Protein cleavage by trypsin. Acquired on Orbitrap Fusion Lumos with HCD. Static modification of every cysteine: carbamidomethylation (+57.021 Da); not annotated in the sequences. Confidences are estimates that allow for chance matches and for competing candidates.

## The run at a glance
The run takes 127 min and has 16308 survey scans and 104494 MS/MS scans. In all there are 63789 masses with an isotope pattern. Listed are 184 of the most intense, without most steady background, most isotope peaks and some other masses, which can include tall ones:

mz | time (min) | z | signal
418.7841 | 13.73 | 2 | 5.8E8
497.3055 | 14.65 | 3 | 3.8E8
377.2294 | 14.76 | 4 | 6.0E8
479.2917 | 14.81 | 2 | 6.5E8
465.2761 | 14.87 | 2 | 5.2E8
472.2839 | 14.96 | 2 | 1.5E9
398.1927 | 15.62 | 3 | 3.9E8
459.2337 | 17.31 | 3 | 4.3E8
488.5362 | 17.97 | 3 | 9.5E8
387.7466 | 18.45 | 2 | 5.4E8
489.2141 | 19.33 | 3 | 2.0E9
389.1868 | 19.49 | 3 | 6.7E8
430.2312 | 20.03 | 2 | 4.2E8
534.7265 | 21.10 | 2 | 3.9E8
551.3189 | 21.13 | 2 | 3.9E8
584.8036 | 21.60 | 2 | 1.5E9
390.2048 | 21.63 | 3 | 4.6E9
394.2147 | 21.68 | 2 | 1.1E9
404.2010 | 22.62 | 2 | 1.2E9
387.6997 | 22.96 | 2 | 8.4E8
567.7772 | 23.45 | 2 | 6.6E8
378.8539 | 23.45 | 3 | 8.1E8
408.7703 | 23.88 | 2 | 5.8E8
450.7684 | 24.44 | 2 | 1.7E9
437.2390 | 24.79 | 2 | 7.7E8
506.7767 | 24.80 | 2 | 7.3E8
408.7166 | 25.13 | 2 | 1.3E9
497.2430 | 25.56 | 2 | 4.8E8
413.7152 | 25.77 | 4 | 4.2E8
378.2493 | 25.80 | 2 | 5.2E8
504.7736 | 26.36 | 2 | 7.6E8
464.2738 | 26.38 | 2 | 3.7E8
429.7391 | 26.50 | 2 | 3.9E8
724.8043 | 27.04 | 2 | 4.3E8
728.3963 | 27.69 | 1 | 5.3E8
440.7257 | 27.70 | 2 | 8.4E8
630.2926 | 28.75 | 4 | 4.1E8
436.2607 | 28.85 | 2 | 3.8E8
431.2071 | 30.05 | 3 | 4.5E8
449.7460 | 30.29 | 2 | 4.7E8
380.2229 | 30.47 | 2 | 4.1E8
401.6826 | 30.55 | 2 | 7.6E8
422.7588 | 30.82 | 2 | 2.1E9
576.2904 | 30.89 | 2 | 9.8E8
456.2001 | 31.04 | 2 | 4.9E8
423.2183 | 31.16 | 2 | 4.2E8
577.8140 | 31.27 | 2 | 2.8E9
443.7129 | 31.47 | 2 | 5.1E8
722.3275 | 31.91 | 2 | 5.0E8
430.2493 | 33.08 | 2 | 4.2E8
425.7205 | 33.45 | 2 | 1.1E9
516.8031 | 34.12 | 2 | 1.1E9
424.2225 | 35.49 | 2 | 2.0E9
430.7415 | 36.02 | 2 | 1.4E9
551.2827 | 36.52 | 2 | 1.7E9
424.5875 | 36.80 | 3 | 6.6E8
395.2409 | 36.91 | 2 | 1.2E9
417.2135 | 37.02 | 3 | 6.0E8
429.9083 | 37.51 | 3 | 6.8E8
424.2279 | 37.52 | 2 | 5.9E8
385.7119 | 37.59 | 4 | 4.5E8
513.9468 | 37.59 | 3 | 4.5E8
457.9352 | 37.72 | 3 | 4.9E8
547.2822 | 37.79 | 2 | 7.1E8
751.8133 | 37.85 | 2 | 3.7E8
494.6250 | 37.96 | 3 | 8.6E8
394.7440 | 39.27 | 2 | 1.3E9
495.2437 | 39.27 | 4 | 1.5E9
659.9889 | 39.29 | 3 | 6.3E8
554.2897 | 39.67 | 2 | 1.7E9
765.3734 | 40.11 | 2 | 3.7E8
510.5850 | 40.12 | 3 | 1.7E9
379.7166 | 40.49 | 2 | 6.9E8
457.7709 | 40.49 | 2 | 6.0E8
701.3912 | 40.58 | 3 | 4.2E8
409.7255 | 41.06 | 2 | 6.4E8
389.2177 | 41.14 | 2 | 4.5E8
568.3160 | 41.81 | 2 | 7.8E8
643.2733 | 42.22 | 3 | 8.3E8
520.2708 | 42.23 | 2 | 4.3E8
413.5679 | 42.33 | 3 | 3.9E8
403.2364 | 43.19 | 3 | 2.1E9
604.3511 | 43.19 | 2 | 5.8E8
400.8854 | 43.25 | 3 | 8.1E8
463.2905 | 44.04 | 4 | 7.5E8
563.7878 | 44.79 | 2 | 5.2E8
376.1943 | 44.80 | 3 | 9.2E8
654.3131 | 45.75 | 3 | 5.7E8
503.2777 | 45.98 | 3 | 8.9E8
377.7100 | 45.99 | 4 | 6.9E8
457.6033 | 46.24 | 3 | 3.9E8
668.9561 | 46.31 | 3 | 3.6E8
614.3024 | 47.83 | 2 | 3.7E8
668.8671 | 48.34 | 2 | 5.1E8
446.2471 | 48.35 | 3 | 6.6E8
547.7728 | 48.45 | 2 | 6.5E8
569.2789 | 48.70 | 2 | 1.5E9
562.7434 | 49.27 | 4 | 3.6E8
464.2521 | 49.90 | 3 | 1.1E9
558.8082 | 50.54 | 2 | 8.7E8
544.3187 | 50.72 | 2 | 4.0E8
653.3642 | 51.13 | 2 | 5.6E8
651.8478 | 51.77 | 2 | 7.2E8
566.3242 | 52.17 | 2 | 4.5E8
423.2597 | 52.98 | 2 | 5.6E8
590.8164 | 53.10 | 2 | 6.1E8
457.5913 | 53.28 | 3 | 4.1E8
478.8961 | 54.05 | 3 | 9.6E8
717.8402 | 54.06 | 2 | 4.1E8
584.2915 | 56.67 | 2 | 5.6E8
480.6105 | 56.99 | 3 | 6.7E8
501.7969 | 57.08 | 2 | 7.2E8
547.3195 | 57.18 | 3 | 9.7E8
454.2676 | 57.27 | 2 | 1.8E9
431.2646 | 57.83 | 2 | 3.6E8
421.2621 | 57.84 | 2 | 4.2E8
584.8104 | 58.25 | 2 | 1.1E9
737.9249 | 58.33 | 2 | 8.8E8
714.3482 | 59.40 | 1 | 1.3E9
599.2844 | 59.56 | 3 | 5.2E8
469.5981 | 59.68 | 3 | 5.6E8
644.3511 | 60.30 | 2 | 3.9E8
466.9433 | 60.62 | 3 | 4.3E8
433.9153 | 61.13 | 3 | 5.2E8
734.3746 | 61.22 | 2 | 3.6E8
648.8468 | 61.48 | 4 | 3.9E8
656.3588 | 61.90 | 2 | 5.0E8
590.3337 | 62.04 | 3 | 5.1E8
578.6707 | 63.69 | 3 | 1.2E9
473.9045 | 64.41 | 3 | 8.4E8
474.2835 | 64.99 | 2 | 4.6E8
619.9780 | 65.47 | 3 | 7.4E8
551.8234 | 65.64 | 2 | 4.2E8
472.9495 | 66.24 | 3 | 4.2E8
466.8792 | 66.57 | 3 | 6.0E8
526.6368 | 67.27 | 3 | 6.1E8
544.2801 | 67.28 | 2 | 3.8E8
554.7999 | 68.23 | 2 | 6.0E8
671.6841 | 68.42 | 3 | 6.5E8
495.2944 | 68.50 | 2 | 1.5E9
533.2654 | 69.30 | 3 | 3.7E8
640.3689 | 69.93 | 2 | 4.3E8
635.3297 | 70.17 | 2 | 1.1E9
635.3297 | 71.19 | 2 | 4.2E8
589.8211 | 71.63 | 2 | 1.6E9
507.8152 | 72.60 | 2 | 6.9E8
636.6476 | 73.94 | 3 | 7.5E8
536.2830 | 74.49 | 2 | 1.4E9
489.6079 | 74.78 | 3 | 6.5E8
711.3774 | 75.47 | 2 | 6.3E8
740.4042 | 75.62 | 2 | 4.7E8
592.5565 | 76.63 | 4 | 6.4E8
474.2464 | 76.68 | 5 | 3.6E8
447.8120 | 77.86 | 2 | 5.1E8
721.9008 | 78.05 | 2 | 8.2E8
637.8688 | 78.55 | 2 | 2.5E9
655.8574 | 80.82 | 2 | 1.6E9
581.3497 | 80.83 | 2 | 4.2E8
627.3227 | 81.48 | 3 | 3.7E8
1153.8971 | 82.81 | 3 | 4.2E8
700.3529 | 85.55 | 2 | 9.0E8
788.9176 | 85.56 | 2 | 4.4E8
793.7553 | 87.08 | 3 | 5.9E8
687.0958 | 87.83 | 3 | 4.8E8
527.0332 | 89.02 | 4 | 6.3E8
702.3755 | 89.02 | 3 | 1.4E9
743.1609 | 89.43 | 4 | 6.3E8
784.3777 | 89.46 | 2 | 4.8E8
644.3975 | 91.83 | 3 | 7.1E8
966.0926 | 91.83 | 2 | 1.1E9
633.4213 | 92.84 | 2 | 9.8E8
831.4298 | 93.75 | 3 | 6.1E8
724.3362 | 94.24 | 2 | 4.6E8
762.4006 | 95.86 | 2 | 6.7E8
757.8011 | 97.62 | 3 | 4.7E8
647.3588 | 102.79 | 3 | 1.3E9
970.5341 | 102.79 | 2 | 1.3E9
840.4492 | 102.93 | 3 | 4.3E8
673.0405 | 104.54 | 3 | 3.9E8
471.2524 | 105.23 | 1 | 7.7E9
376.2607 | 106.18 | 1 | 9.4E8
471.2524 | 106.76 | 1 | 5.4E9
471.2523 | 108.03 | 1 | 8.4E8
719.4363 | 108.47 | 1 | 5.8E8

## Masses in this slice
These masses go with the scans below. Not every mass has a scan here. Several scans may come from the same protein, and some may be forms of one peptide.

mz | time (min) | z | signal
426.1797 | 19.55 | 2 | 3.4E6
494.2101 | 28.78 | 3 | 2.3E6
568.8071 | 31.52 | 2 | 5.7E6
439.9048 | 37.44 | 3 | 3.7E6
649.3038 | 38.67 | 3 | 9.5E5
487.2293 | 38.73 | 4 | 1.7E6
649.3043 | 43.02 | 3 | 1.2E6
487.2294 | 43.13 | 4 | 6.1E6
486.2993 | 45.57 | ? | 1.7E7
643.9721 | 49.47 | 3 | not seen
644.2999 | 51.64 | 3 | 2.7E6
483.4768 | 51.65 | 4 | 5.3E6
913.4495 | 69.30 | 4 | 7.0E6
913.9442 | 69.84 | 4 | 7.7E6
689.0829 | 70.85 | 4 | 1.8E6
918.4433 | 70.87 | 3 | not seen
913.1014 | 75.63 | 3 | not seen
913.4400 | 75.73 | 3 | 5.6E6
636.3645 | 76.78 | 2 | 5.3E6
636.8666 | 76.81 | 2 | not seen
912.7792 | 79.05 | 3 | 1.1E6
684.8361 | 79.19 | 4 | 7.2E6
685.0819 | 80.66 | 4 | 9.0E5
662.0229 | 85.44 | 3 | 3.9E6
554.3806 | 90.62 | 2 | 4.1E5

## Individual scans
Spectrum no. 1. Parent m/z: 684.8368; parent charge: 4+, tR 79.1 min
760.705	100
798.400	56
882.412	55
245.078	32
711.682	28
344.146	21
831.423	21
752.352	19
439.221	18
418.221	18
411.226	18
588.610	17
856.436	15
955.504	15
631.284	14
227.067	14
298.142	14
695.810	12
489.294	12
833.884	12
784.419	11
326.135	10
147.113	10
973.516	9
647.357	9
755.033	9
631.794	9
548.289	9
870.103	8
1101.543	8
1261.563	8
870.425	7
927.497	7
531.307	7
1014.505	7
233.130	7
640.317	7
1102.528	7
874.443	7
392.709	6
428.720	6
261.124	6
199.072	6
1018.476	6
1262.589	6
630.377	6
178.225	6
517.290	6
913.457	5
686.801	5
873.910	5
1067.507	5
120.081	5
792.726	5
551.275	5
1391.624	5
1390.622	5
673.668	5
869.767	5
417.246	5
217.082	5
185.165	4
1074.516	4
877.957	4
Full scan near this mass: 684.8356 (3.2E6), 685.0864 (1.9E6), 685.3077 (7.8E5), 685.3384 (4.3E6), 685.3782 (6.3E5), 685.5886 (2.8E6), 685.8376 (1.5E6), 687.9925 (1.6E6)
Sequences that fit:
1. EDVIFNRVPYLECSTEHVMNGVK (prob. 0.99)
Peak identities:
m/z 147.113: y1
m/z 417.246: y4
m/z 548.289: y5
m/z 647.357: y6
m/z 784.419: y7
m/z 392.709: y7^2
m/z 913.457: y8
m/z 1014.505: y9
m/z 1101.543: y10
m/z 551.275: y10^2
m/z 1261.563: y11
m/z 631.284: y11^2
m/z 1390.622: y12
m/z 695.810: y12^2
m/z 752.352: y13^2
m/z 833.884: y14^2
m/z 882.412: y15^2
m/z 588.610: y15^3
m/z 673.668: y17^3
m/z 711.682: y18^3
m/z 760.705: y19^3
m/z 798.400: y20^3
m/z 831.423: y21^3
m/z 869.767: y22^3
m/z 245.078: b2
m/z 344.146: b3
m/z 874.443: b7
m/z 973.516: b8
m/z 686.801: y12-H2O^2
m/z 227.067: b2-H2O
m/z 326.135: b3-H2O
m/z 439.221: b4-H2O
m/z 856.436: b7-H2O
m/z 428.720: b7-H2O^2
m/z 955.504: b8-H2O
m/z 217.082: a2
m/z 233.130: internal PY-CO
m/z 261.124: internal PY
m/z 418.221: internal FNR
m/z 517.290: internal FNRV
m/z 531.307: internal IFNR
m/z 120.081: immonium F
m/z 870.103: y22^3 isotope
m/z 1391.624: y12 isotope

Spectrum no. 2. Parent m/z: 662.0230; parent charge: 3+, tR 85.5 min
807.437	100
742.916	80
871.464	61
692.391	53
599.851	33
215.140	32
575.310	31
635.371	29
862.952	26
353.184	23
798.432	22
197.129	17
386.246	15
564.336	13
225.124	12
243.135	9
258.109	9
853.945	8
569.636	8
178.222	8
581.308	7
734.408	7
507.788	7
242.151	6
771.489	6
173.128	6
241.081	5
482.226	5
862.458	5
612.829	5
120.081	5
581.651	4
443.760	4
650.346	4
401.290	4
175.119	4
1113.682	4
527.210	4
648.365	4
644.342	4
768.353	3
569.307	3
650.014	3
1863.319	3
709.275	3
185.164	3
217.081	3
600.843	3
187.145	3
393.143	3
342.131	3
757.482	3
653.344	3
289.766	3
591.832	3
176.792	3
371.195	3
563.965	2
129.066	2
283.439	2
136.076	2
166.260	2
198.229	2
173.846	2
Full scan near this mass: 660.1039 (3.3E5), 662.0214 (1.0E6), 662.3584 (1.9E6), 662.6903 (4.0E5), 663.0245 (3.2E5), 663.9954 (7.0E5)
Sequences that fit:
1. ELQETNAALQDVRDLLR (prob. 0.99)
Peak identities:
m/z 175.119: y1
m/z 401.290: y3
m/z 771.489: y6
m/z 386.246: y6^2
m/z 443.760: y7^2
m/z 507.788: y8^2
m/z 564.336: y9^2
m/z 599.851: y10^2
m/z 635.371: y11^2
m/z 692.391: y12^2
m/z 742.916: y13^2
m/z 807.437: y14^2
m/z 871.464: y15^2
m/z 243.135: b2
m/z 371.195: b3
m/z 734.408: y13-NH3^2
m/z 798.432: y14-H2O^2
m/z 862.458: y15-H2O^2
m/z 862.952: y15-NH3^2
m/z 225.124: b2-H2O
m/z 353.184: b3-H2O
m/z 482.226: b4-H2O
m/z 768.353: b7-H2O
m/z 215.140: a2
m/z 242.151: internal LQ
m/z 258.109: internal QE

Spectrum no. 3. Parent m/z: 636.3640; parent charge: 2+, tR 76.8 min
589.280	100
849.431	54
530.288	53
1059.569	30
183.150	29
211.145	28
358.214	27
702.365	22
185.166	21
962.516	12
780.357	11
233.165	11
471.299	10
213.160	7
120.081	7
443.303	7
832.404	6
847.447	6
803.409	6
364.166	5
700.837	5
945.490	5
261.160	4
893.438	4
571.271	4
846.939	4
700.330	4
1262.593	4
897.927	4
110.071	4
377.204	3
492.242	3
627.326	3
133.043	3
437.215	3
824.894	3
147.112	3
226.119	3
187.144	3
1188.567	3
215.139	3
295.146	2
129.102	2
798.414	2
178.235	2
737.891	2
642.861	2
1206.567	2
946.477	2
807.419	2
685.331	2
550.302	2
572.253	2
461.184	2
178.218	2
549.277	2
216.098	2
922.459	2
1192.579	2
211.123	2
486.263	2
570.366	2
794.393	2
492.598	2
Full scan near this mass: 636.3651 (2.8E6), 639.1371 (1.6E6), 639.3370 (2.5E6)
Sequences that fit:
1. VIPLFIPQCGK (prob. 0.99)
Peak identities:
m/z 147.112: y1
m/z 364.166: y3
m/z 589.280: y5
m/z 295.146: y5^2
m/z 702.365: y6
m/z 849.431: y7
m/z 962.516: y8
m/z 1059.569: y9
m/z 530.288: y9^2
m/z 213.160: b2
m/z 570.366: b5
m/z 129.102: y1-H2O
m/z 572.253: y5-NH3
m/z 685.331: y6-NH3
m/z 832.404: y7-NH3
m/z 945.490: y8-NH3
m/z 185.166: a2
m/z 183.150: internal IP-CO
m/z 211.145: internal IP
m/z 226.119: internal PQ
m/z 233.165: internal LF-CO
m/z 261.160: internal LF
m/z 358.214: internal PLF
m/z 471.299: internal IPLF
m/z 120.081: immonium F
m/z 133.043: immonium C(cam)

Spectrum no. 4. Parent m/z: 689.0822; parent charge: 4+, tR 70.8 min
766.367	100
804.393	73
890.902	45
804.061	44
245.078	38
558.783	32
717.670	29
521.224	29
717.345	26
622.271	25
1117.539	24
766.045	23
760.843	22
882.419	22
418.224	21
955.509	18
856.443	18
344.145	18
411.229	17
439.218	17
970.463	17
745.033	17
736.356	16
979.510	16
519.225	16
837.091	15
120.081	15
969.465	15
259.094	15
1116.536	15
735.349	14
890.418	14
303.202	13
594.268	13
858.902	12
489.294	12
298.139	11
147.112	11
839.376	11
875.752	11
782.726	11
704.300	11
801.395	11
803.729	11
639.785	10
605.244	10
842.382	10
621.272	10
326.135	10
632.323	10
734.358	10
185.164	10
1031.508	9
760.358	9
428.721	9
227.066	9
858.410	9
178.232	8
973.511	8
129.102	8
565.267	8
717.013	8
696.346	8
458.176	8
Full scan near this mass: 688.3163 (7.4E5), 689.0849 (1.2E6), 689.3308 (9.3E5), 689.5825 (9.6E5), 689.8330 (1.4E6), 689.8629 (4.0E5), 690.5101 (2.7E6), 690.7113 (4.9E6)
Compared with scan 1, the neutral mass is about 16.98 Da heavier. Shared peaks include that scan's b2, b3, b8 and y1. Shifted by that mass, divided by the ion's charge: that scan's y5 to 565.267, y7 to 801.395, y11^2 to 639.785, y12^2 to 704.300, y13^2 to 760.843.
Sequences that fit:
1. EDVIFNRVPYLECSTEHVM(ox)N(deam)GVK (prob. 0.98)
Peak identities:
m/z 147.112: y1
m/z 303.202: y3
m/z 418.224: y4
m/z 565.267: y5
m/z 801.395: y7
m/z 639.785: y11^2
m/z 704.300: y12^2
m/z 760.843: y13^2
m/z 842.382: y14^2
m/z 890.902: y15^2
m/z 594.268: y15^3
m/z 717.345: y18^3
m/z 766.367: y19^3
m/z 804.061: y20^3
m/z 837.091: y21^3
m/z 245.078: b2
m/z 344.145: b3
m/z 973.511: b8
m/z 129.102: y1-H2O
m/z 858.902: y15-CH4SO^2
m/z 227.066: b2-H2O
m/z 326.135: b3-H2O
m/z 439.218: b4-H2O
m/z 856.443: b7-H2O
m/z 428.721: b7-H2O^2
m/z 955.509: b8-H2O
m/z 120.081: immonium F
m/z 804.393: y20^3 isotope

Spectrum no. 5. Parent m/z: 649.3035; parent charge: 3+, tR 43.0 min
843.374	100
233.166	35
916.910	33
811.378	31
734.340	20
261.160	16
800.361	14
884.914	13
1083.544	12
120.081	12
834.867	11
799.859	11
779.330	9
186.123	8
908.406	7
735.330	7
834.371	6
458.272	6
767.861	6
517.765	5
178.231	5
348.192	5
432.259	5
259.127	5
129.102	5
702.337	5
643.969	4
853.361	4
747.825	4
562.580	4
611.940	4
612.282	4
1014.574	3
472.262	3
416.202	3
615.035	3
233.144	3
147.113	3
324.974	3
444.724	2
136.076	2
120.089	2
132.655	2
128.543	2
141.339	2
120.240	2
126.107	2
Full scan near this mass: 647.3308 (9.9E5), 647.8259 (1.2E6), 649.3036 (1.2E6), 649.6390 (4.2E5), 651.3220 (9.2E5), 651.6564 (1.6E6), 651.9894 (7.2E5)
Sequences that fit:
1. IFSMGYRGPM(ox)NEDREK (prob. 0.90)
Peak identities:
m/z 147.113: y1
m/z 432.259: y3
m/z 734.340: y12^2
m/z 799.859: y13^2
m/z 843.374: y14^2
m/z 916.910: y15^2
m/z 261.160: b2
m/z 348.192: b3
m/z 129.102: y1-H2O
m/z 259.127: y2-NH3
m/z 702.337: y12-CH4SO^2
m/z 767.861: y13-CH4SO^2
m/z 811.378: y14-CH4SO^2
m/z 834.371: y14-H2O^2
m/z 834.867: y14-NH3^2
m/z 884.914: y15-CH4SO^2
m/z 233.166: a2
m/z 120.081: immonium F
m/z 136.076: immonium Y
m/z 800.361: y13^2 isotope

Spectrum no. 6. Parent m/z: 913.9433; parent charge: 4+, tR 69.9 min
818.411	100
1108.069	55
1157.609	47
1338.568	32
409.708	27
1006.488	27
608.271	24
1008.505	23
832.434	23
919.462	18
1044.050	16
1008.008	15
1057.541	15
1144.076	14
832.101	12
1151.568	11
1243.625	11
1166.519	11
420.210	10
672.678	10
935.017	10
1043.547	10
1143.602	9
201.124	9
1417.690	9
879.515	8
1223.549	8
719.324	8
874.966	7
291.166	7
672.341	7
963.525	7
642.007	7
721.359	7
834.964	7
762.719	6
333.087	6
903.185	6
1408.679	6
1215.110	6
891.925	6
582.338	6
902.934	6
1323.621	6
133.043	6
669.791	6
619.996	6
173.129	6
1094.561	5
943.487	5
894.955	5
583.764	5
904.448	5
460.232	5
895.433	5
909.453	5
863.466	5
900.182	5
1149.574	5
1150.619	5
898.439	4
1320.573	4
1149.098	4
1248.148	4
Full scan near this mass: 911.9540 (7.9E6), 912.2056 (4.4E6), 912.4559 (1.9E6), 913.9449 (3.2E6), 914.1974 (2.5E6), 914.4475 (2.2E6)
Sequences that fit:
1. ISPTGSYNKPALRLELQGCEVN(deam)GCSTPLGMESGK via the M+1 peak (prob. 0.90)
Peak identities:
m/z 291.166: y3
m/z 420.210: y4
m/z 608.271: y6
m/z 721.359: y7
m/z 818.411: y8
m/z 409.708: y8^2
m/z 919.462: y9
m/z 460.232: y9^2
m/z 1006.488: y10
m/z 1166.519: y11
m/z 583.764: y11^2
m/z 1223.549: y12
m/z 1338.568: y13
m/z 669.791: y13^2
m/z 719.324: y14^2
m/z 201.124: b2
m/z 935.017: b17^2
m/z 963.525: b18^2
m/z 1043.547: b19^2
m/z 1108.069: b20^2
m/z 1157.609: b21^2
m/z 1215.110: b22^2
m/z 1243.625: b23^2
m/z 1417.690: b26^2
m/z 1320.573: y13-H2O
m/z 1149.098: b21-NH3^2
m/z 1408.679: b26-H2O^2
m/z 173.129: a2
m/z 333.087: internal N(deam)GC
m/z 133.043: immonium C(cam)
m/z 1044.050: b19^2 isotope

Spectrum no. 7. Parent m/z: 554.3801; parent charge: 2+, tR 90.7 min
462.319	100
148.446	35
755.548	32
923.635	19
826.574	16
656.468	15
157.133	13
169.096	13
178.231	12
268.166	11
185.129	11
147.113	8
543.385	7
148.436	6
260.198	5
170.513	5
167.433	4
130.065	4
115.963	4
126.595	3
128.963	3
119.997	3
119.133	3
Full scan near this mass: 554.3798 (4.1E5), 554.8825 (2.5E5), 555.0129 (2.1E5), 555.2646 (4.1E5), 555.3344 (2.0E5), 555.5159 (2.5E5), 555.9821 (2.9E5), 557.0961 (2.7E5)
Sequences that fit:
1. LAPAVIIGLLK (prob. 0.99)
Peak identities:
m/z 147.113: y1
m/z 260.198: y2
m/z 543.385: y5
m/z 656.468: y6
m/z 755.548: y7
m/z 826.574: y8
m/z 923.635: y9
m/z 462.319: y9^2
m/z 185.129: b2
m/z 157.133: a2
m/z 169.096: internal AP
m/z 268.166: internal PAV

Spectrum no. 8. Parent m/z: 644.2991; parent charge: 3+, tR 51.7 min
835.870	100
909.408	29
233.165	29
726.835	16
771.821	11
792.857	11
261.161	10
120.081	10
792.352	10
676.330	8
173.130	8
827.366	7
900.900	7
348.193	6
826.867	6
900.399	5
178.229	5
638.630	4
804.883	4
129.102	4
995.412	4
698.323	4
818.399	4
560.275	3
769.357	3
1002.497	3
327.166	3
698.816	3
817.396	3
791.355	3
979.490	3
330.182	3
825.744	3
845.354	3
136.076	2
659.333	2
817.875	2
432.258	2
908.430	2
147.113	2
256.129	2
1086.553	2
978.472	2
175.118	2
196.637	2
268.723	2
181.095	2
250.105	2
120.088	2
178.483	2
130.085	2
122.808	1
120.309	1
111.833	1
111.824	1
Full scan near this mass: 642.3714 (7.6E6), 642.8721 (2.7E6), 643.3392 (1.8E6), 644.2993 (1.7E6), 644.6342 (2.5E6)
Compared with scan 5, this peptide measures about 15.01 Da lighter. The peaks in common include scan 5's b2, b3, y1 and y3. Shifted by that mass, divided by the ion's charge: that scan's y12^2 to 726.835, y13^2 to 792.352, y14^2 to 835.870, y15^2 to 909.408.
Sequences that fit:
1. IFSMGYRGPMN(deam)EDREK (prob. 0.98)
Peak identities:
m/z 147.113: y1
m/z 432.258: y3
m/z 676.330: y5
m/z 791.355: y6
m/z 698.323: y11^2
m/z 726.835: y12^2
m/z 792.352: y13^2
m/z 835.870: y14^2
m/z 909.408: y15^2
m/z 261.161: b2
m/z 348.193: b3
m/z 129.102: y1-H2O
m/z 130.085: y1-NH3
m/z 826.867: y14-H2O^2
m/z 900.399: y15-H2O^2
m/z 900.900: y15-NH3^2
m/z 330.182: b3-H2O
m/z 233.165: a2
m/z 638.630: p-NH3^3
m/z 120.081: immonium F
m/z 136.076: immonium Y
m/z 792.857: y13^2 isotope
m/z 827.366: y14-H2O^2 isotope

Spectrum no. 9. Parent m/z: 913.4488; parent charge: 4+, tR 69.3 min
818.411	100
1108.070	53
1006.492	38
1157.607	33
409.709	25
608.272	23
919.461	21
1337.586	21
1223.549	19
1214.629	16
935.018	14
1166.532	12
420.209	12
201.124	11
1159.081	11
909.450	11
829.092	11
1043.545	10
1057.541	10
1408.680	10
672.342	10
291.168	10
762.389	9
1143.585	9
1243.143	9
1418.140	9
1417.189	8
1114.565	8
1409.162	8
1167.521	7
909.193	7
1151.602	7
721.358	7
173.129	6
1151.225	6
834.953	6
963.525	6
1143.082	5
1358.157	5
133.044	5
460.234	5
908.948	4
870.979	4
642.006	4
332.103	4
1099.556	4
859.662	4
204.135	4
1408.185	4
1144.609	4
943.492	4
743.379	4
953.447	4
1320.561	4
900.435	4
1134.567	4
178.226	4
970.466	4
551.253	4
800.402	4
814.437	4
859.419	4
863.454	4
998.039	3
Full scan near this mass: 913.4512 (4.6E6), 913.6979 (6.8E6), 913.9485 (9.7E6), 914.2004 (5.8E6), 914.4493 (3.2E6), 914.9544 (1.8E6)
Sequences that fit:
1. ISPTGSYNKPALRLELQGCEVNGCSTPLGMESGK (prob. 0.99)
Peak identities:
m/z 204.135: y2
m/z 291.168: y3
m/z 420.209: y4
m/z 551.253: y5
m/z 608.272: y6
m/z 721.358: y7
m/z 818.411: y8
m/z 409.709: y8^2
m/z 919.461: y9
m/z 460.234: y9^2
m/z 1006.492: y10
m/z 1166.532: y11
m/z 1223.549: y12
m/z 1337.586: y13
m/z 201.124: b2
m/z 935.018: b17^2
m/z 963.525: b18^2
m/z 1043.545: b19^2
m/z 1108.070: b20^2
m/z 1157.607: b21^2
m/z 1214.629: b22^2
m/z 1243.143: b23^2
m/z 829.092: b23^3
m/z 1417.189: b26^2
m/z 800.402: y8-H2O
m/z 1320.561: y13-NH3
m/z 1099.556: b11-NH3
m/z 1358.157: b25-NH3^2
m/z 1408.185: b26-H2O^2
m/z 1408.680: b26-NH3^2
m/z 173.129: a2
m/z 908.948: p-H2O^4
m/z 909.193: p-NH3^4
m/z 332.103: internal NGC
m/z 133.044: immonium C(cam)
m/z 909.450: p-NH3^4 isotope

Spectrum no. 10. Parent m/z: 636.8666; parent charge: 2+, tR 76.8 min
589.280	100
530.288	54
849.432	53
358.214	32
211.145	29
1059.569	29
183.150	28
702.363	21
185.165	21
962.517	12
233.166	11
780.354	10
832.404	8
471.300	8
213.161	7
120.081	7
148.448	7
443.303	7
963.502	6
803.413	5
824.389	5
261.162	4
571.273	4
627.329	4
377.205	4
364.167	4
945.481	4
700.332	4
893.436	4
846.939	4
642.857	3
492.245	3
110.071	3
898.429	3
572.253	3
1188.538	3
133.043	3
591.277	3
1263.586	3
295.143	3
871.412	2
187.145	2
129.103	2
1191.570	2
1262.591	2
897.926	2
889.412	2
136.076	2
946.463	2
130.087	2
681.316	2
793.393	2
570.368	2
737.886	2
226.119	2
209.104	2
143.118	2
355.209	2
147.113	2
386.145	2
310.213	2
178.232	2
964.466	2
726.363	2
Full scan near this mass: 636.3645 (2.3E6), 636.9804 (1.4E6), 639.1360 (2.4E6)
Sequences that fit:
1. VIPLFIPQCGK via the M+1 peak (prob. 0.99)
Peak identities:
m/z 147.113: y1
m/z 364.167: y3
m/z 589.280: y5
m/z 295.143: y5^2
m/z 702.363: y6
m/z 849.432: y7
m/z 962.517: y8
m/z 1059.569: y9
m/z 530.288: y9^2
m/z 213.161: b2
m/z 310.213: b3
m/z 570.368: b5
m/z 129.103: y1-H2O
m/z 130.087: y1-NH3
m/z 572.253: y5-NH3
m/z 832.404: y7-NH3
m/z 185.165: a2
m/z 183.150: internal IP-CO
m/z 211.145: internal IP
m/z 226.119: internal PQ
m/z 233.166: internal LF-CO
m/z 261.162: internal LF
m/z 358.214: internal PLF
m/z 471.300: internal IPLF
m/z 120.081: immonium F
m/z 133.043: immonium C(cam)

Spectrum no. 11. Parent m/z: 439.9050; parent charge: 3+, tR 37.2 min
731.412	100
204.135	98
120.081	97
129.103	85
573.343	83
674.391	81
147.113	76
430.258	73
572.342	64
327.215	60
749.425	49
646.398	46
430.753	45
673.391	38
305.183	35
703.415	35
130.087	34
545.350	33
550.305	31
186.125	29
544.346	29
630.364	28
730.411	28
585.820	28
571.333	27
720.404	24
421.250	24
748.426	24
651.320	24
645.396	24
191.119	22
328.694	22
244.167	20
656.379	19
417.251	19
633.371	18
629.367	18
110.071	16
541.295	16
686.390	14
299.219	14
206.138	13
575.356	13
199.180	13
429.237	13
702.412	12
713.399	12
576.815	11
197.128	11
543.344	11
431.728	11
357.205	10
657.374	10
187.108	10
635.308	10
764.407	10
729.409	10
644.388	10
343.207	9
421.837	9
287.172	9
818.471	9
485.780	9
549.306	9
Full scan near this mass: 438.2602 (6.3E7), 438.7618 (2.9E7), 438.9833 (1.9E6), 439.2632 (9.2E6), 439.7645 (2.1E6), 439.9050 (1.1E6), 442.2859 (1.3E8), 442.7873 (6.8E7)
Sequences that fit:
1. FAELHSPNKFK (prob. 0.99)
Peak identities:
m/z 147.113: y1
m/z 633.371: y5
m/z 720.404: y6
m/z 429.237: y7^2
m/z 485.780: y8^2
m/z 550.305: y9^2
m/z 585.820: y10^2
m/z 129.103: y1-H2O
m/z 130.087: y1-NH3
m/z 541.295: y9-H2O^2
m/z 576.815: y10-H2O^2
m/z 191.119: a2
m/z 110.071: immonium H
m/z 120.081: immonium F

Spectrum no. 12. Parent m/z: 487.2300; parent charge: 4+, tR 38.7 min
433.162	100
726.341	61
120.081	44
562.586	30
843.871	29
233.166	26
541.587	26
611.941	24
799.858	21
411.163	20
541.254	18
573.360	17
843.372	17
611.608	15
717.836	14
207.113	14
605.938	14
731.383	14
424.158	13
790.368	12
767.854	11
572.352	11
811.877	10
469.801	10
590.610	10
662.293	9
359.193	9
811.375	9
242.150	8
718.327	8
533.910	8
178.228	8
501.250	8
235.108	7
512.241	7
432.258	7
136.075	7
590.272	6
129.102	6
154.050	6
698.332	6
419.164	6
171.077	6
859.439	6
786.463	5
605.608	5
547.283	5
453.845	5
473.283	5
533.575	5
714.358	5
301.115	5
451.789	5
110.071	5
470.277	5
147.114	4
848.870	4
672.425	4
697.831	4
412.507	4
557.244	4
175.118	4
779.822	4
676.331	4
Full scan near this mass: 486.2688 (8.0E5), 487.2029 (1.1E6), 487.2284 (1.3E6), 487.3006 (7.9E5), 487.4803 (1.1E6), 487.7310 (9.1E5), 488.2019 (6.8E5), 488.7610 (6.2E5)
Same neutral mass as scan 5, at another charge, but 4 min earlier. A modification may sit on another residue here, which would move the fragments between the two sites. The peaks in common include scan 5's y1, y3, y13^2 and y14^2.
Sequences that fit:
1. IFSM(ox)GYRGPMNEDREK (prob. 0.98)
Peak identities:
m/z 147.114: y1
m/z 432.258: y3
m/z 547.283: y4
m/z 676.331: y5
m/z 790.368: y6
m/z 697.831: y11^2
m/z 726.341: y12^2
m/z 799.858: y13^2
m/z 533.575: y13^3
m/z 843.372: y14^2
m/z 562.586: y14^3
m/z 611.608: y15^3
m/z 129.102: y1-H2O
m/z 767.854: y13-CH4SO^2
m/z 811.375: y14-CH4SO^2
m/z 233.166: a2
m/z 120.081: immonium F
m/z 136.075: immonium Y
m/z 533.910: y13^3 isotope
m/z 611.941: y15^3 isotope
m/z 698.332: y11^2 isotope
m/z 811.877: y14-CH4SO^2 isotope
m/z 843.871: y14^2 isotope

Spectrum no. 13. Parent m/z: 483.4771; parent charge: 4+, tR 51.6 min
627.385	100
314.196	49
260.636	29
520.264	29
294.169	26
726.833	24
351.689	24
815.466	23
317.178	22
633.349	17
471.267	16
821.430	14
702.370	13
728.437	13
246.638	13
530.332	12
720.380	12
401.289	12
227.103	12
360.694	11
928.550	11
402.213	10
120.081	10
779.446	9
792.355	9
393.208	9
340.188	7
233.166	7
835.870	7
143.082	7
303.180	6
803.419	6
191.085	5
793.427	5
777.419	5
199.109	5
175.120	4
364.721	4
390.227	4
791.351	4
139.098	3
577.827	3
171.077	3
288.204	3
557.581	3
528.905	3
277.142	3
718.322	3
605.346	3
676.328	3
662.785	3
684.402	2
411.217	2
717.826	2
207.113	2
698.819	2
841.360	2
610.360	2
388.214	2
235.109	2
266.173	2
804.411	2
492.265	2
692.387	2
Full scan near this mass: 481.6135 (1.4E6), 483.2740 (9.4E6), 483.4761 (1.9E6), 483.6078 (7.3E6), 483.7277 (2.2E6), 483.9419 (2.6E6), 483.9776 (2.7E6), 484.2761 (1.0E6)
Same neutral mass as scan 8, in a different charge state and at about the same time. Recurring here: scan 8's y5, y6, y12^2, y13^2 and y14^2.
Sequences that fit:
1. IFSMGYRGPMN(deam)EDREK (prob. 0.50)
Peak identities:
m/z 676.328: y5
m/z 791.351: y6
m/z 726.833: y12^2
m/z 792.355: y13^2
m/z 835.870: y14^2
m/z 557.581: y14^3
m/z 717.826: y12-H2O^2
m/z 718.322: y12-NH3^2
m/z 233.166: a2
m/z 120.081: immonium F

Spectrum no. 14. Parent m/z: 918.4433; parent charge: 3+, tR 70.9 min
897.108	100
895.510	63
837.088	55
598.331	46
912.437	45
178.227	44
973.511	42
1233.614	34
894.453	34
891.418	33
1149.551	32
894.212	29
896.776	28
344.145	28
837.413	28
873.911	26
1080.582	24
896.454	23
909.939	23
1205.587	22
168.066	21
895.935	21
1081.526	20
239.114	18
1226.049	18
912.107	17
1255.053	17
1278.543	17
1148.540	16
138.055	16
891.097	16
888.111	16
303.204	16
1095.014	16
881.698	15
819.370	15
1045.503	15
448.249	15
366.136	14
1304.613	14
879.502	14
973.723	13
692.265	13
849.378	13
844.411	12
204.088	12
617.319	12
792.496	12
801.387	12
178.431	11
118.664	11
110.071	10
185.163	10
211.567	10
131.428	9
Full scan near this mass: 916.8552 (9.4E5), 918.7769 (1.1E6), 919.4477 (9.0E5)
The same neutral mass as scan 4, at another charge and at about the same time. Recurring here: scan 4's b3, b8, y3 and y7.
Sequences that fit:
1. EDVIFNRVPYLECSTEHVM(ox)N(deam)GVK (prob. 0.60)
Peak identities:
m/z 303.204: y3
m/z 801.387: y7
m/z 1278.543: y11
m/z 1205.587: y20^2
m/z 344.145: b3
m/z 973.511: b8
m/z 1233.614: b10
m/z 617.319: b10^2
m/z 912.437: b15^2
m/z 1045.503: b17^2
m/z 1095.014: b18^2
m/z 1226.049: b20^2
m/z 897.108: p-CH4SO^3
m/z 110.071: immonium H

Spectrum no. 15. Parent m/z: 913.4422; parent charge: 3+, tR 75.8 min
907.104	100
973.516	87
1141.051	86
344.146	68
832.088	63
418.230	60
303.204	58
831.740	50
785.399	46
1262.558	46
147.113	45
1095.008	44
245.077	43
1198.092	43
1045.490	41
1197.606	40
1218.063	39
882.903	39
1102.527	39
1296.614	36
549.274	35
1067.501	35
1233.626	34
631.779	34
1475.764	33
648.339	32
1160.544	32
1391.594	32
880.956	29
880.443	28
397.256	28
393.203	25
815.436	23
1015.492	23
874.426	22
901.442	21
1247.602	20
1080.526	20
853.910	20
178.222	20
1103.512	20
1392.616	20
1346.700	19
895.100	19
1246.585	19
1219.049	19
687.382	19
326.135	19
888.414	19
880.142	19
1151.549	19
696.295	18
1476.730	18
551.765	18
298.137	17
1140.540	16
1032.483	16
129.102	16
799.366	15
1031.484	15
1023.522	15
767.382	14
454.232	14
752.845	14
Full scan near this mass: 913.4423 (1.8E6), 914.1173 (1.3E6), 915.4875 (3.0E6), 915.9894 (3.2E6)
Sequences that fit:
1. EDVIFNRVPYLECSTEHVMN(deam)GVK via the M+1 peak (prob. 0.90)
Peak identities:
m/z 147.113: y1
m/z 303.204: y3
m/z 418.230: y4
m/z 549.274: y5
m/z 648.339: y6
m/z 785.399: y7
m/z 393.203: y7^2
m/z 1015.492: y9
m/z 1102.527: y10
m/z 551.765: y10^2
m/z 1262.558: y11
m/z 631.779: y11^2
m/z 1391.594: y12
m/z 696.295: y12^2
m/z 752.845: y13^2
m/z 882.903: y15^2
m/z 1067.501: y18^2
m/z 1141.051: y19^2
m/z 245.077: b2
m/z 344.146: b3
m/z 973.516: b8
m/z 1233.626: b10
m/z 1346.700: b11
m/z 1475.764: b12
m/z 1045.490: b17^2
m/z 1095.008: b18^2
m/z 1160.544: b19^2
m/z 1218.063: b20^2
m/z 1246.585: b21^2
m/z 129.102: y1-H2O
m/z 326.135: b3-H2O
m/z 1151.549: b19-H2O^2
m/z 907.104: p-H2O^3

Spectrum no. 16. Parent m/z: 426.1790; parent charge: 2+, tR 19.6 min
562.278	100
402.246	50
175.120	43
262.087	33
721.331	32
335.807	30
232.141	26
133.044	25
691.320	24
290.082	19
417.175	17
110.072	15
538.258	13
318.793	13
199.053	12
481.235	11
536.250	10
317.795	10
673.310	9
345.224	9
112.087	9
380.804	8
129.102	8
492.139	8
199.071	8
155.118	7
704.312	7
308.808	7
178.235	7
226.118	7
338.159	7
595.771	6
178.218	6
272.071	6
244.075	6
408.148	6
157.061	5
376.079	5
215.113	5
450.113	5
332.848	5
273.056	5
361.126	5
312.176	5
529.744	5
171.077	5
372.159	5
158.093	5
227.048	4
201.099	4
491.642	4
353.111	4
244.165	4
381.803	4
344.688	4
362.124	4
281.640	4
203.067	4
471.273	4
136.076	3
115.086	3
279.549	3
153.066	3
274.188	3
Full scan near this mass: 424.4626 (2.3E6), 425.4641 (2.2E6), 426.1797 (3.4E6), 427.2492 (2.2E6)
Sequences that fit:
1. CECGIGR (prob. 0.99)
Peak identities:
m/z 175.120: y1
m/z 232.141: y2
m/z 345.224: y3
m/z 402.246: y4
m/z 562.278: y5
m/z 281.640: y5^2
m/z 691.320: y6
m/z 290.082: b2
m/z 450.113: b3
m/z 158.093: y1-NH3
m/z 215.113: y2-NH3
m/z 673.310: y6-H2O
m/z 272.071: b2-H2O
m/z 133.044: a1
m/z 262.087: a2
m/z 417.175: p-H2O^2
m/z 112.087: immonium R-NH3

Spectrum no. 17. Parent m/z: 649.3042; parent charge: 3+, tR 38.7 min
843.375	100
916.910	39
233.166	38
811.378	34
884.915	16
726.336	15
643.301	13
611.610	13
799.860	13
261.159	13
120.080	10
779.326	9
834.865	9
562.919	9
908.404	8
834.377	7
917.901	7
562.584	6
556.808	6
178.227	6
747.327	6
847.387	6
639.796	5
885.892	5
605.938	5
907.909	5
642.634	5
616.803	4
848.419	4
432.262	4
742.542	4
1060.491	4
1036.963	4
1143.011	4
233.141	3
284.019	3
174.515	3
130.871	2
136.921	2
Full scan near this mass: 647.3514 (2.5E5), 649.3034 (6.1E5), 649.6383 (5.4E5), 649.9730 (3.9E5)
Same neutral mass as scan 12, at another charge and at about the same time. Shared peaks include scan 12's y3, y12^2, y13^2, y14^2, y14^3 and y15^3.
Sequences that fit:
1. IFSM(ox)GYRGPMNEDREK (prob. 0.85)
Peak identities:
m/z 432.262: y3
m/z 726.336: y12^2
m/z 799.860: y13^2
m/z 843.375: y14^2
m/z 562.584: y14^3
m/z 916.910: y15^2
m/z 611.610: y15^3
m/z 261.159: b2
m/z 811.378: y14-CH4SO^2
m/z 834.377: y14-H2O^2
m/z 834.865: y14-NH3^2
m/z 884.915: y15-CH4SO^2
m/z 907.909: y15-H2O^2
m/z 908.404: y15-NH3^2
m/z 233.166: a2
m/z 643.301: p-H2O^3
m/z 120.080: immonium F
m/z 562.919: y14^3 isotope

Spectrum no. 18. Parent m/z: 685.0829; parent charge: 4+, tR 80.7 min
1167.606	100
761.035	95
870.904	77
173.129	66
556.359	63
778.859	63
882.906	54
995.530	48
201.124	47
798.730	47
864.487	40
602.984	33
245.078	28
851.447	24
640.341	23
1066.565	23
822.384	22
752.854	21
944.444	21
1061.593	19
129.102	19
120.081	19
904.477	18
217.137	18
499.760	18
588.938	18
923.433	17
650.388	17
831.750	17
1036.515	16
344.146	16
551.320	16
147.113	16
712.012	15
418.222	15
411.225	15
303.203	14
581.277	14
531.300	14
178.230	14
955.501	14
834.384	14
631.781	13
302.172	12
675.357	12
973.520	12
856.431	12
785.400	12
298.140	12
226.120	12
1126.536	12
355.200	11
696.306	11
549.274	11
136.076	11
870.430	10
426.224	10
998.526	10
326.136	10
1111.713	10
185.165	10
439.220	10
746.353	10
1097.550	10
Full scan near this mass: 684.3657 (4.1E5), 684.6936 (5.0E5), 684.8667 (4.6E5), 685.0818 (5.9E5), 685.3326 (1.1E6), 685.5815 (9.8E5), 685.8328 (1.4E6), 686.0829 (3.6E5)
Relative to scan 1, the neutral mass is about 0.98 Da heavier. The peaks in common include scan 1's b2, b3, b8 and y1. Moved by the same mass, divided by the ion's charge: that scan's y5 to 549.274, y7 to 785.400, y11^2 to 631.781, y12^2 to 696.306, y13^2 to 752.854.
Sequences that fit:
1. EDVIFNRVPYLECSTEHVMN(deam)GVK (prob. 0.95)
Peak identities:
m/z 147.113: y1
m/z 303.203: y3
m/z 549.274: y5
m/z 785.400: y7
m/z 631.781: y11^2
m/z 696.306: y12^2
m/z 752.854: y13^2
m/z 834.384: y14^2
m/z 882.906: y15^2
m/z 588.938: y15^3
m/z 712.012: y18^3
m/z 761.035: y19^3
m/z 798.730: y20^3
m/z 831.750: y21^3
m/z 245.078: b2
m/z 344.146: b3
m/z 973.520: b8
m/z 129.102: y1-H2O
m/z 923.433: y16-H2O^2
m/z 326.136: b3-H2O
m/z 439.220: b4-H2O
m/z 856.431: b7-H2O
m/z 955.501: b8-H2O
m/z 418.222: internal FNR
m/z 120.081: immonium F
m/z 136.076: immonium Y

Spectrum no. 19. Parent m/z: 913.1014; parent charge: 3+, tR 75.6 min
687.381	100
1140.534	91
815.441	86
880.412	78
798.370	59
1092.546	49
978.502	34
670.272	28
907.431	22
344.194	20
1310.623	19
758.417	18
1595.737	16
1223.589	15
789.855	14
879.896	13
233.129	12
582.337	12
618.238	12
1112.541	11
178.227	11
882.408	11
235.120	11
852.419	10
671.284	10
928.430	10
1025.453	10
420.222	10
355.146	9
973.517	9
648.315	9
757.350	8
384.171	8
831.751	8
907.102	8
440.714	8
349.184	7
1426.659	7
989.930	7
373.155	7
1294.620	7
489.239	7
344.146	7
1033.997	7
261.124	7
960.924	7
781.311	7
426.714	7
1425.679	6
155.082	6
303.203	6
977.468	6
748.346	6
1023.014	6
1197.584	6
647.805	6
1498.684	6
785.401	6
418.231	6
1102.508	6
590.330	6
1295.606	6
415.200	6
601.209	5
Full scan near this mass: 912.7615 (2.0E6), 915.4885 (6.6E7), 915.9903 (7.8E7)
Same neutral mass as scan 18, at another charge, but 5 min earlier. The peaks in common include that scan's b3, b8, y3, y7 and y21^3.
Sequences that fit:
1. EDVIFNRVPYLECSTEHVMN(deam)GVK (prob. 0.50)
Peak identities:
m/z 303.203: y3
m/z 418.231: y4
m/z 785.401: y7
m/z 1197.584: y20^2
m/z 831.751: y21^3
m/z 344.146: b3
m/z 973.517: b8
m/z 907.102: p-H2O^3
m/z 907.431: p-NH3^3

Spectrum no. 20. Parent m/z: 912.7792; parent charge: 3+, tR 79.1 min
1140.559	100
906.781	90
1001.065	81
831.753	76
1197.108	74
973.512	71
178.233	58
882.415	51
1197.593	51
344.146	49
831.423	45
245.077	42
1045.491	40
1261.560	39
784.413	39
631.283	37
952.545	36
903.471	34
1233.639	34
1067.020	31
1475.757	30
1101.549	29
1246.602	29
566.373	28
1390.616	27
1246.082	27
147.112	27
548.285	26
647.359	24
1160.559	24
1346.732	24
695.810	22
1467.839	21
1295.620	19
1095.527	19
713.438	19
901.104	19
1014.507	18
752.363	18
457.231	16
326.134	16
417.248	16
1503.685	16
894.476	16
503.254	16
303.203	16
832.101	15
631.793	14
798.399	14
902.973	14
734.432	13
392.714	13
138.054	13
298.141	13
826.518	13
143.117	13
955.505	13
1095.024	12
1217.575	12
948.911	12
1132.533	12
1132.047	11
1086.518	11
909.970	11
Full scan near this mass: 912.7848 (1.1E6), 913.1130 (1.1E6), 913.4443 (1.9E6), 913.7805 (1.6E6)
Same neutral mass as scan 1, at another charge and at about the same time. Shared peaks include scan 1's y11, y11^2, y12, y12^2, y13^2, y15^2, y20^3 and y21^3.
Sequences that fit:
1. EDVIFNRVPYLECSTEHVMNGVK (prob. 0.99)
Peak identities:
m/z 147.112: y1
m/z 303.203: y3
m/z 417.248: y4
m/z 548.285: y5
m/z 647.359: y6
m/z 784.413: y7
m/z 392.714: y7^2
m/z 1014.507: y9
m/z 1101.549: y10
m/z 1261.560: y11
m/z 631.283: y11^2
m/z 1390.616: y12
m/z 695.810: y12^2
m/z 1503.685: y13
m/z 752.363: y13^2
m/z 882.415: y15^2
m/z 1067.020: y18^2
m/z 1140.559: y19^2
m/z 1197.108: y20^2
m/z 798.399: y20^3
m/z 1246.602: y21^2
m/z 831.423: y21^3
m/z 245.077: b2
m/z 344.146: b3
m/z 457.231: b4
m/z 973.512: b8
m/z 1233.639: b10
m/z 1346.732: b11
m/z 1475.757: b12
m/z 1045.491: b17^2
m/z 1095.024: b18^2
m/z 1160.559: b19^2
m/z 1217.575: b20^2
m/z 1246.082: b21^2
m/z 1295.620: b22^2
m/z 1132.047: y19-NH3^2
m/z 326.134: b3-H2O
m/z 955.505: b8-H2O
m/z 1086.518: b18-NH3^2
m/z 906.781: p-H2O^3
m/z 503.254: internal PYLE
m/z 831.753: y21^3 isotope
m/z 1095.527: b18^2 isotope

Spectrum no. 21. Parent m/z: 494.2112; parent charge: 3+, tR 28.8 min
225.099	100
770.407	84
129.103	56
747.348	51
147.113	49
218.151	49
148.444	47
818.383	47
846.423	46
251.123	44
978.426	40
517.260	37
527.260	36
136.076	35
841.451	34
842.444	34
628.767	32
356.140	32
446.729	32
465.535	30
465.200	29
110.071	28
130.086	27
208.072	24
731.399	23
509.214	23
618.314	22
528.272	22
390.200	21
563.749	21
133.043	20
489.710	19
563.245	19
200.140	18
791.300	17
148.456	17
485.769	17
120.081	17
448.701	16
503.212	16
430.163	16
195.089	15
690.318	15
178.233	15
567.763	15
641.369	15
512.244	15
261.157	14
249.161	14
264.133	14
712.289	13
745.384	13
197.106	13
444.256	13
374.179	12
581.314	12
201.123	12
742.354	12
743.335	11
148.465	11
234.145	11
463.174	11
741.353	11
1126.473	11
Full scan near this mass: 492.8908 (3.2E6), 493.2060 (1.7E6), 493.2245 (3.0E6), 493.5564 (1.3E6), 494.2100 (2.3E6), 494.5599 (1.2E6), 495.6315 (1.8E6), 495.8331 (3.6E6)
Sequences that fit:
1. SHMFCAGYHEGGK (prob. 0.99)
Peak identities:
m/z 147.113: y1
m/z 261.157: y3
m/z 390.200: y4
m/z 527.260: y5
m/z 264.133: y5^2
m/z 690.318: y6
m/z 747.348: y7
m/z 374.179: y7^2
m/z 818.383: y8
m/z 978.426: y9
m/z 489.710: y9^2
m/z 563.245: y10^2
m/z 628.767: y11^2
m/z 465.200: y12^3
m/z 225.099: b2
m/z 356.140: b3
m/z 503.212: b4
m/z 791.300: b7
m/z 129.103: y1-H2O
m/z 130.086: y1-NH3
m/z 197.106: a2
m/z 110.071: immonium H
m/z 120.081: immonium F
m/z 133.043: immonium C(cam)
m/z 136.076: immonium Y
m/z 465.535: y12^3 isotope
m/z 563.749: y10^2 isotope

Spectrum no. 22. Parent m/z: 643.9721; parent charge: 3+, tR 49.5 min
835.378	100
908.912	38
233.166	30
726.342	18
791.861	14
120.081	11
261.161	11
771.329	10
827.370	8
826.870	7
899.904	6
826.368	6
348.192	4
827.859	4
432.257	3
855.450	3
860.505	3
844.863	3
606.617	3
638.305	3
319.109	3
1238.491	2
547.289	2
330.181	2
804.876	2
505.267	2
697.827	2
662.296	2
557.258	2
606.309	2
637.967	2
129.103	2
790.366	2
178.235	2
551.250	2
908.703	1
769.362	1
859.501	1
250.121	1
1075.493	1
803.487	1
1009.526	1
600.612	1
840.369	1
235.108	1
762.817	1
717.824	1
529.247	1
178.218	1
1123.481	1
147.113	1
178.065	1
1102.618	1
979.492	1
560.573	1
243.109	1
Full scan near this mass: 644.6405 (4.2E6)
Relative to scan 8, the neutral mass is about 0.98 Da lighter. Shared peaks include scan 8's b2, b3, y1 and y3. Moved by the same mass, divided by the ion's charge: that scan's y6 to 790.366, y11^2 to 697.827, y12^2 to 726.342, y13^2 to 791.861, y14^2 to 835.378.
Sequences that fit:
1. IFSMGYRGPMNEDREK (prob. 0.99)
Peak identities:
m/z 147.113: y1
m/z 432.257: y3
m/z 547.289: y4
m/z 790.366: y6
m/z 1075.493: y9
m/z 697.827: y11^2
m/z 726.342: y12^2
m/z 791.861: y13^2
m/z 835.378: y14^2
m/z 557.258: y14^3
m/z 908.912: y15^2
m/z 261.161: b2
m/z 348.192: b3
m/z 129.103: y1-H2O
m/z 529.247: y9-H2O^2
m/z 717.824: y12-NH3^2
m/z 826.368: y14-H2O^2
m/z 826.870: y14-NH3^2
m/z 899.904: y15-H2O^2
m/z 330.181: b3-H2O
m/z 233.166: a2
m/z 637.967: p-H2O^3
m/z 235.108: internal FS
m/z 120.081: immonium F
m/z 638.305: p-H2O^3 isotope
m/z 827.370: y14-NH3^2 isotope

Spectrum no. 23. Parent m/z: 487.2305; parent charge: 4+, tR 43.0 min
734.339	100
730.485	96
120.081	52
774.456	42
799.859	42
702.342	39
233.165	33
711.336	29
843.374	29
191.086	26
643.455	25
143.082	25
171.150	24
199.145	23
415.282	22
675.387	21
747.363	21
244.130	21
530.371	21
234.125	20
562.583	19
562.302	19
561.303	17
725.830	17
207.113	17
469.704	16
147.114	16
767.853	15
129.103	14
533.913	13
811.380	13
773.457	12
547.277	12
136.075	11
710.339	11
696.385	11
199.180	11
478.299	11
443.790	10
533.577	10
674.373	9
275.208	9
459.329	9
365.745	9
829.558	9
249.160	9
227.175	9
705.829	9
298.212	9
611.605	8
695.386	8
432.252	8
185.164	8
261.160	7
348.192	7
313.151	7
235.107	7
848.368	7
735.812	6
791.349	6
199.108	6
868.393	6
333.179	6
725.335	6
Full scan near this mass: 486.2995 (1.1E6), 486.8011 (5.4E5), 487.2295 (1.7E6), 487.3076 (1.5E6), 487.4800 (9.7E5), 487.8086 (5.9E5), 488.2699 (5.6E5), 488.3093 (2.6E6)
Same precursor as scan 12, but 4 min later. A modification may sit on another residue here, which would move the fragments between the two sites. Recurring here: scan 12's y1, y3, y4, y13^2, y13^3, y14^2, y14^3 and y15^3.
Sequences that fit:
1. IFSMGYRGPM(ox)NEDREK (prob. 0.99)
Peak identities:
m/z 147.114: y1
m/z 432.252: y3
m/z 547.277: y4
m/z 705.829: y11^2
m/z 734.339: y12^2
m/z 799.859: y13^2
m/z 533.577: y13^3
m/z 843.374: y14^2
m/z 562.583: y14^3
m/z 611.605: y15^3
m/z 261.160: b2
m/z 348.192: b3
m/z 129.103: y1-H2O
m/z 702.342: y12-CH4SO^2
m/z 725.335: y12-H2O^2
m/z 725.830: y12-NH3^2
m/z 767.853: y13-CH4SO^2
m/z 791.349: y13-NH3^2
m/z 233.165: a2
m/z 120.081: immonium F
m/z 136.075: immonium Y
m/z 533.913: y13^3 isotope

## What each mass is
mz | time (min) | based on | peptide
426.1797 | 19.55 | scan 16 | CECGIGR
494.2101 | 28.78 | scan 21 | SHMFCAGYHEGGK
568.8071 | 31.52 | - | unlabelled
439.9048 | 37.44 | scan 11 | FAELHSPNKFK
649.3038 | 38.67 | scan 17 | IFSM(ox)GYRGPMNEDREK
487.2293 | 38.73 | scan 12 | IFSM(ox)GYRGPMNEDREK
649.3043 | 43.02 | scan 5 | IFSMGYRGPM(ox)NEDREK
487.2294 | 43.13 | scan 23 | IFSMGYRGPM(ox)NEDREK
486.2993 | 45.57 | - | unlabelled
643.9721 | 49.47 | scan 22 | IFSMGYRGPMNEDREK
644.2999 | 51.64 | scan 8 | IFSMGYRGPMN(deam)EDREK
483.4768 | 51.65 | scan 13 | IFSMGYRGPMN(deam)EDREK (uncertain)
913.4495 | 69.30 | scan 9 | ISPTGSYNKPALRLELQGCEVNGCSTPLGMESGK
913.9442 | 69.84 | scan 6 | ISPTGSYNKPALRLELQGCEVN(deam)GCSTPLGMESGK via the M+1 peak
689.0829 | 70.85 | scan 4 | EDVIFNRVPYLECSTEHVM(ox)N(deam)GVK
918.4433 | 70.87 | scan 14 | EDVIFNRVPYLECSTEHVM(ox)N(deam)GVK (uncertain)
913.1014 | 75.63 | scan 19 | EDVIFNRVPYLECSTEHVMN(deam)GVK (uncertain)
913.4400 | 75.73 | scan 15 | EDVIFNRVPYLECSTEHVMN(deam)GVK via the M+1 peak
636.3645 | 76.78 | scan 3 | VIPLFIPQCGK
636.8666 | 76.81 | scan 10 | VIPLFIPQCGK via the M+1 peak
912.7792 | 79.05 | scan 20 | EDVIFNRVPYLECSTEHVMNGVK
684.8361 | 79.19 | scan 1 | EDVIFNRVPYLECSTEHVMNGVK
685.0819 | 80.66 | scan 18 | EDVIFNRVPYLECSTEHVMN(deam)GVK
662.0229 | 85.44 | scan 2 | ELQETNAALQDVRDLLR
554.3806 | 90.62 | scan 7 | LAPAVIIGLLK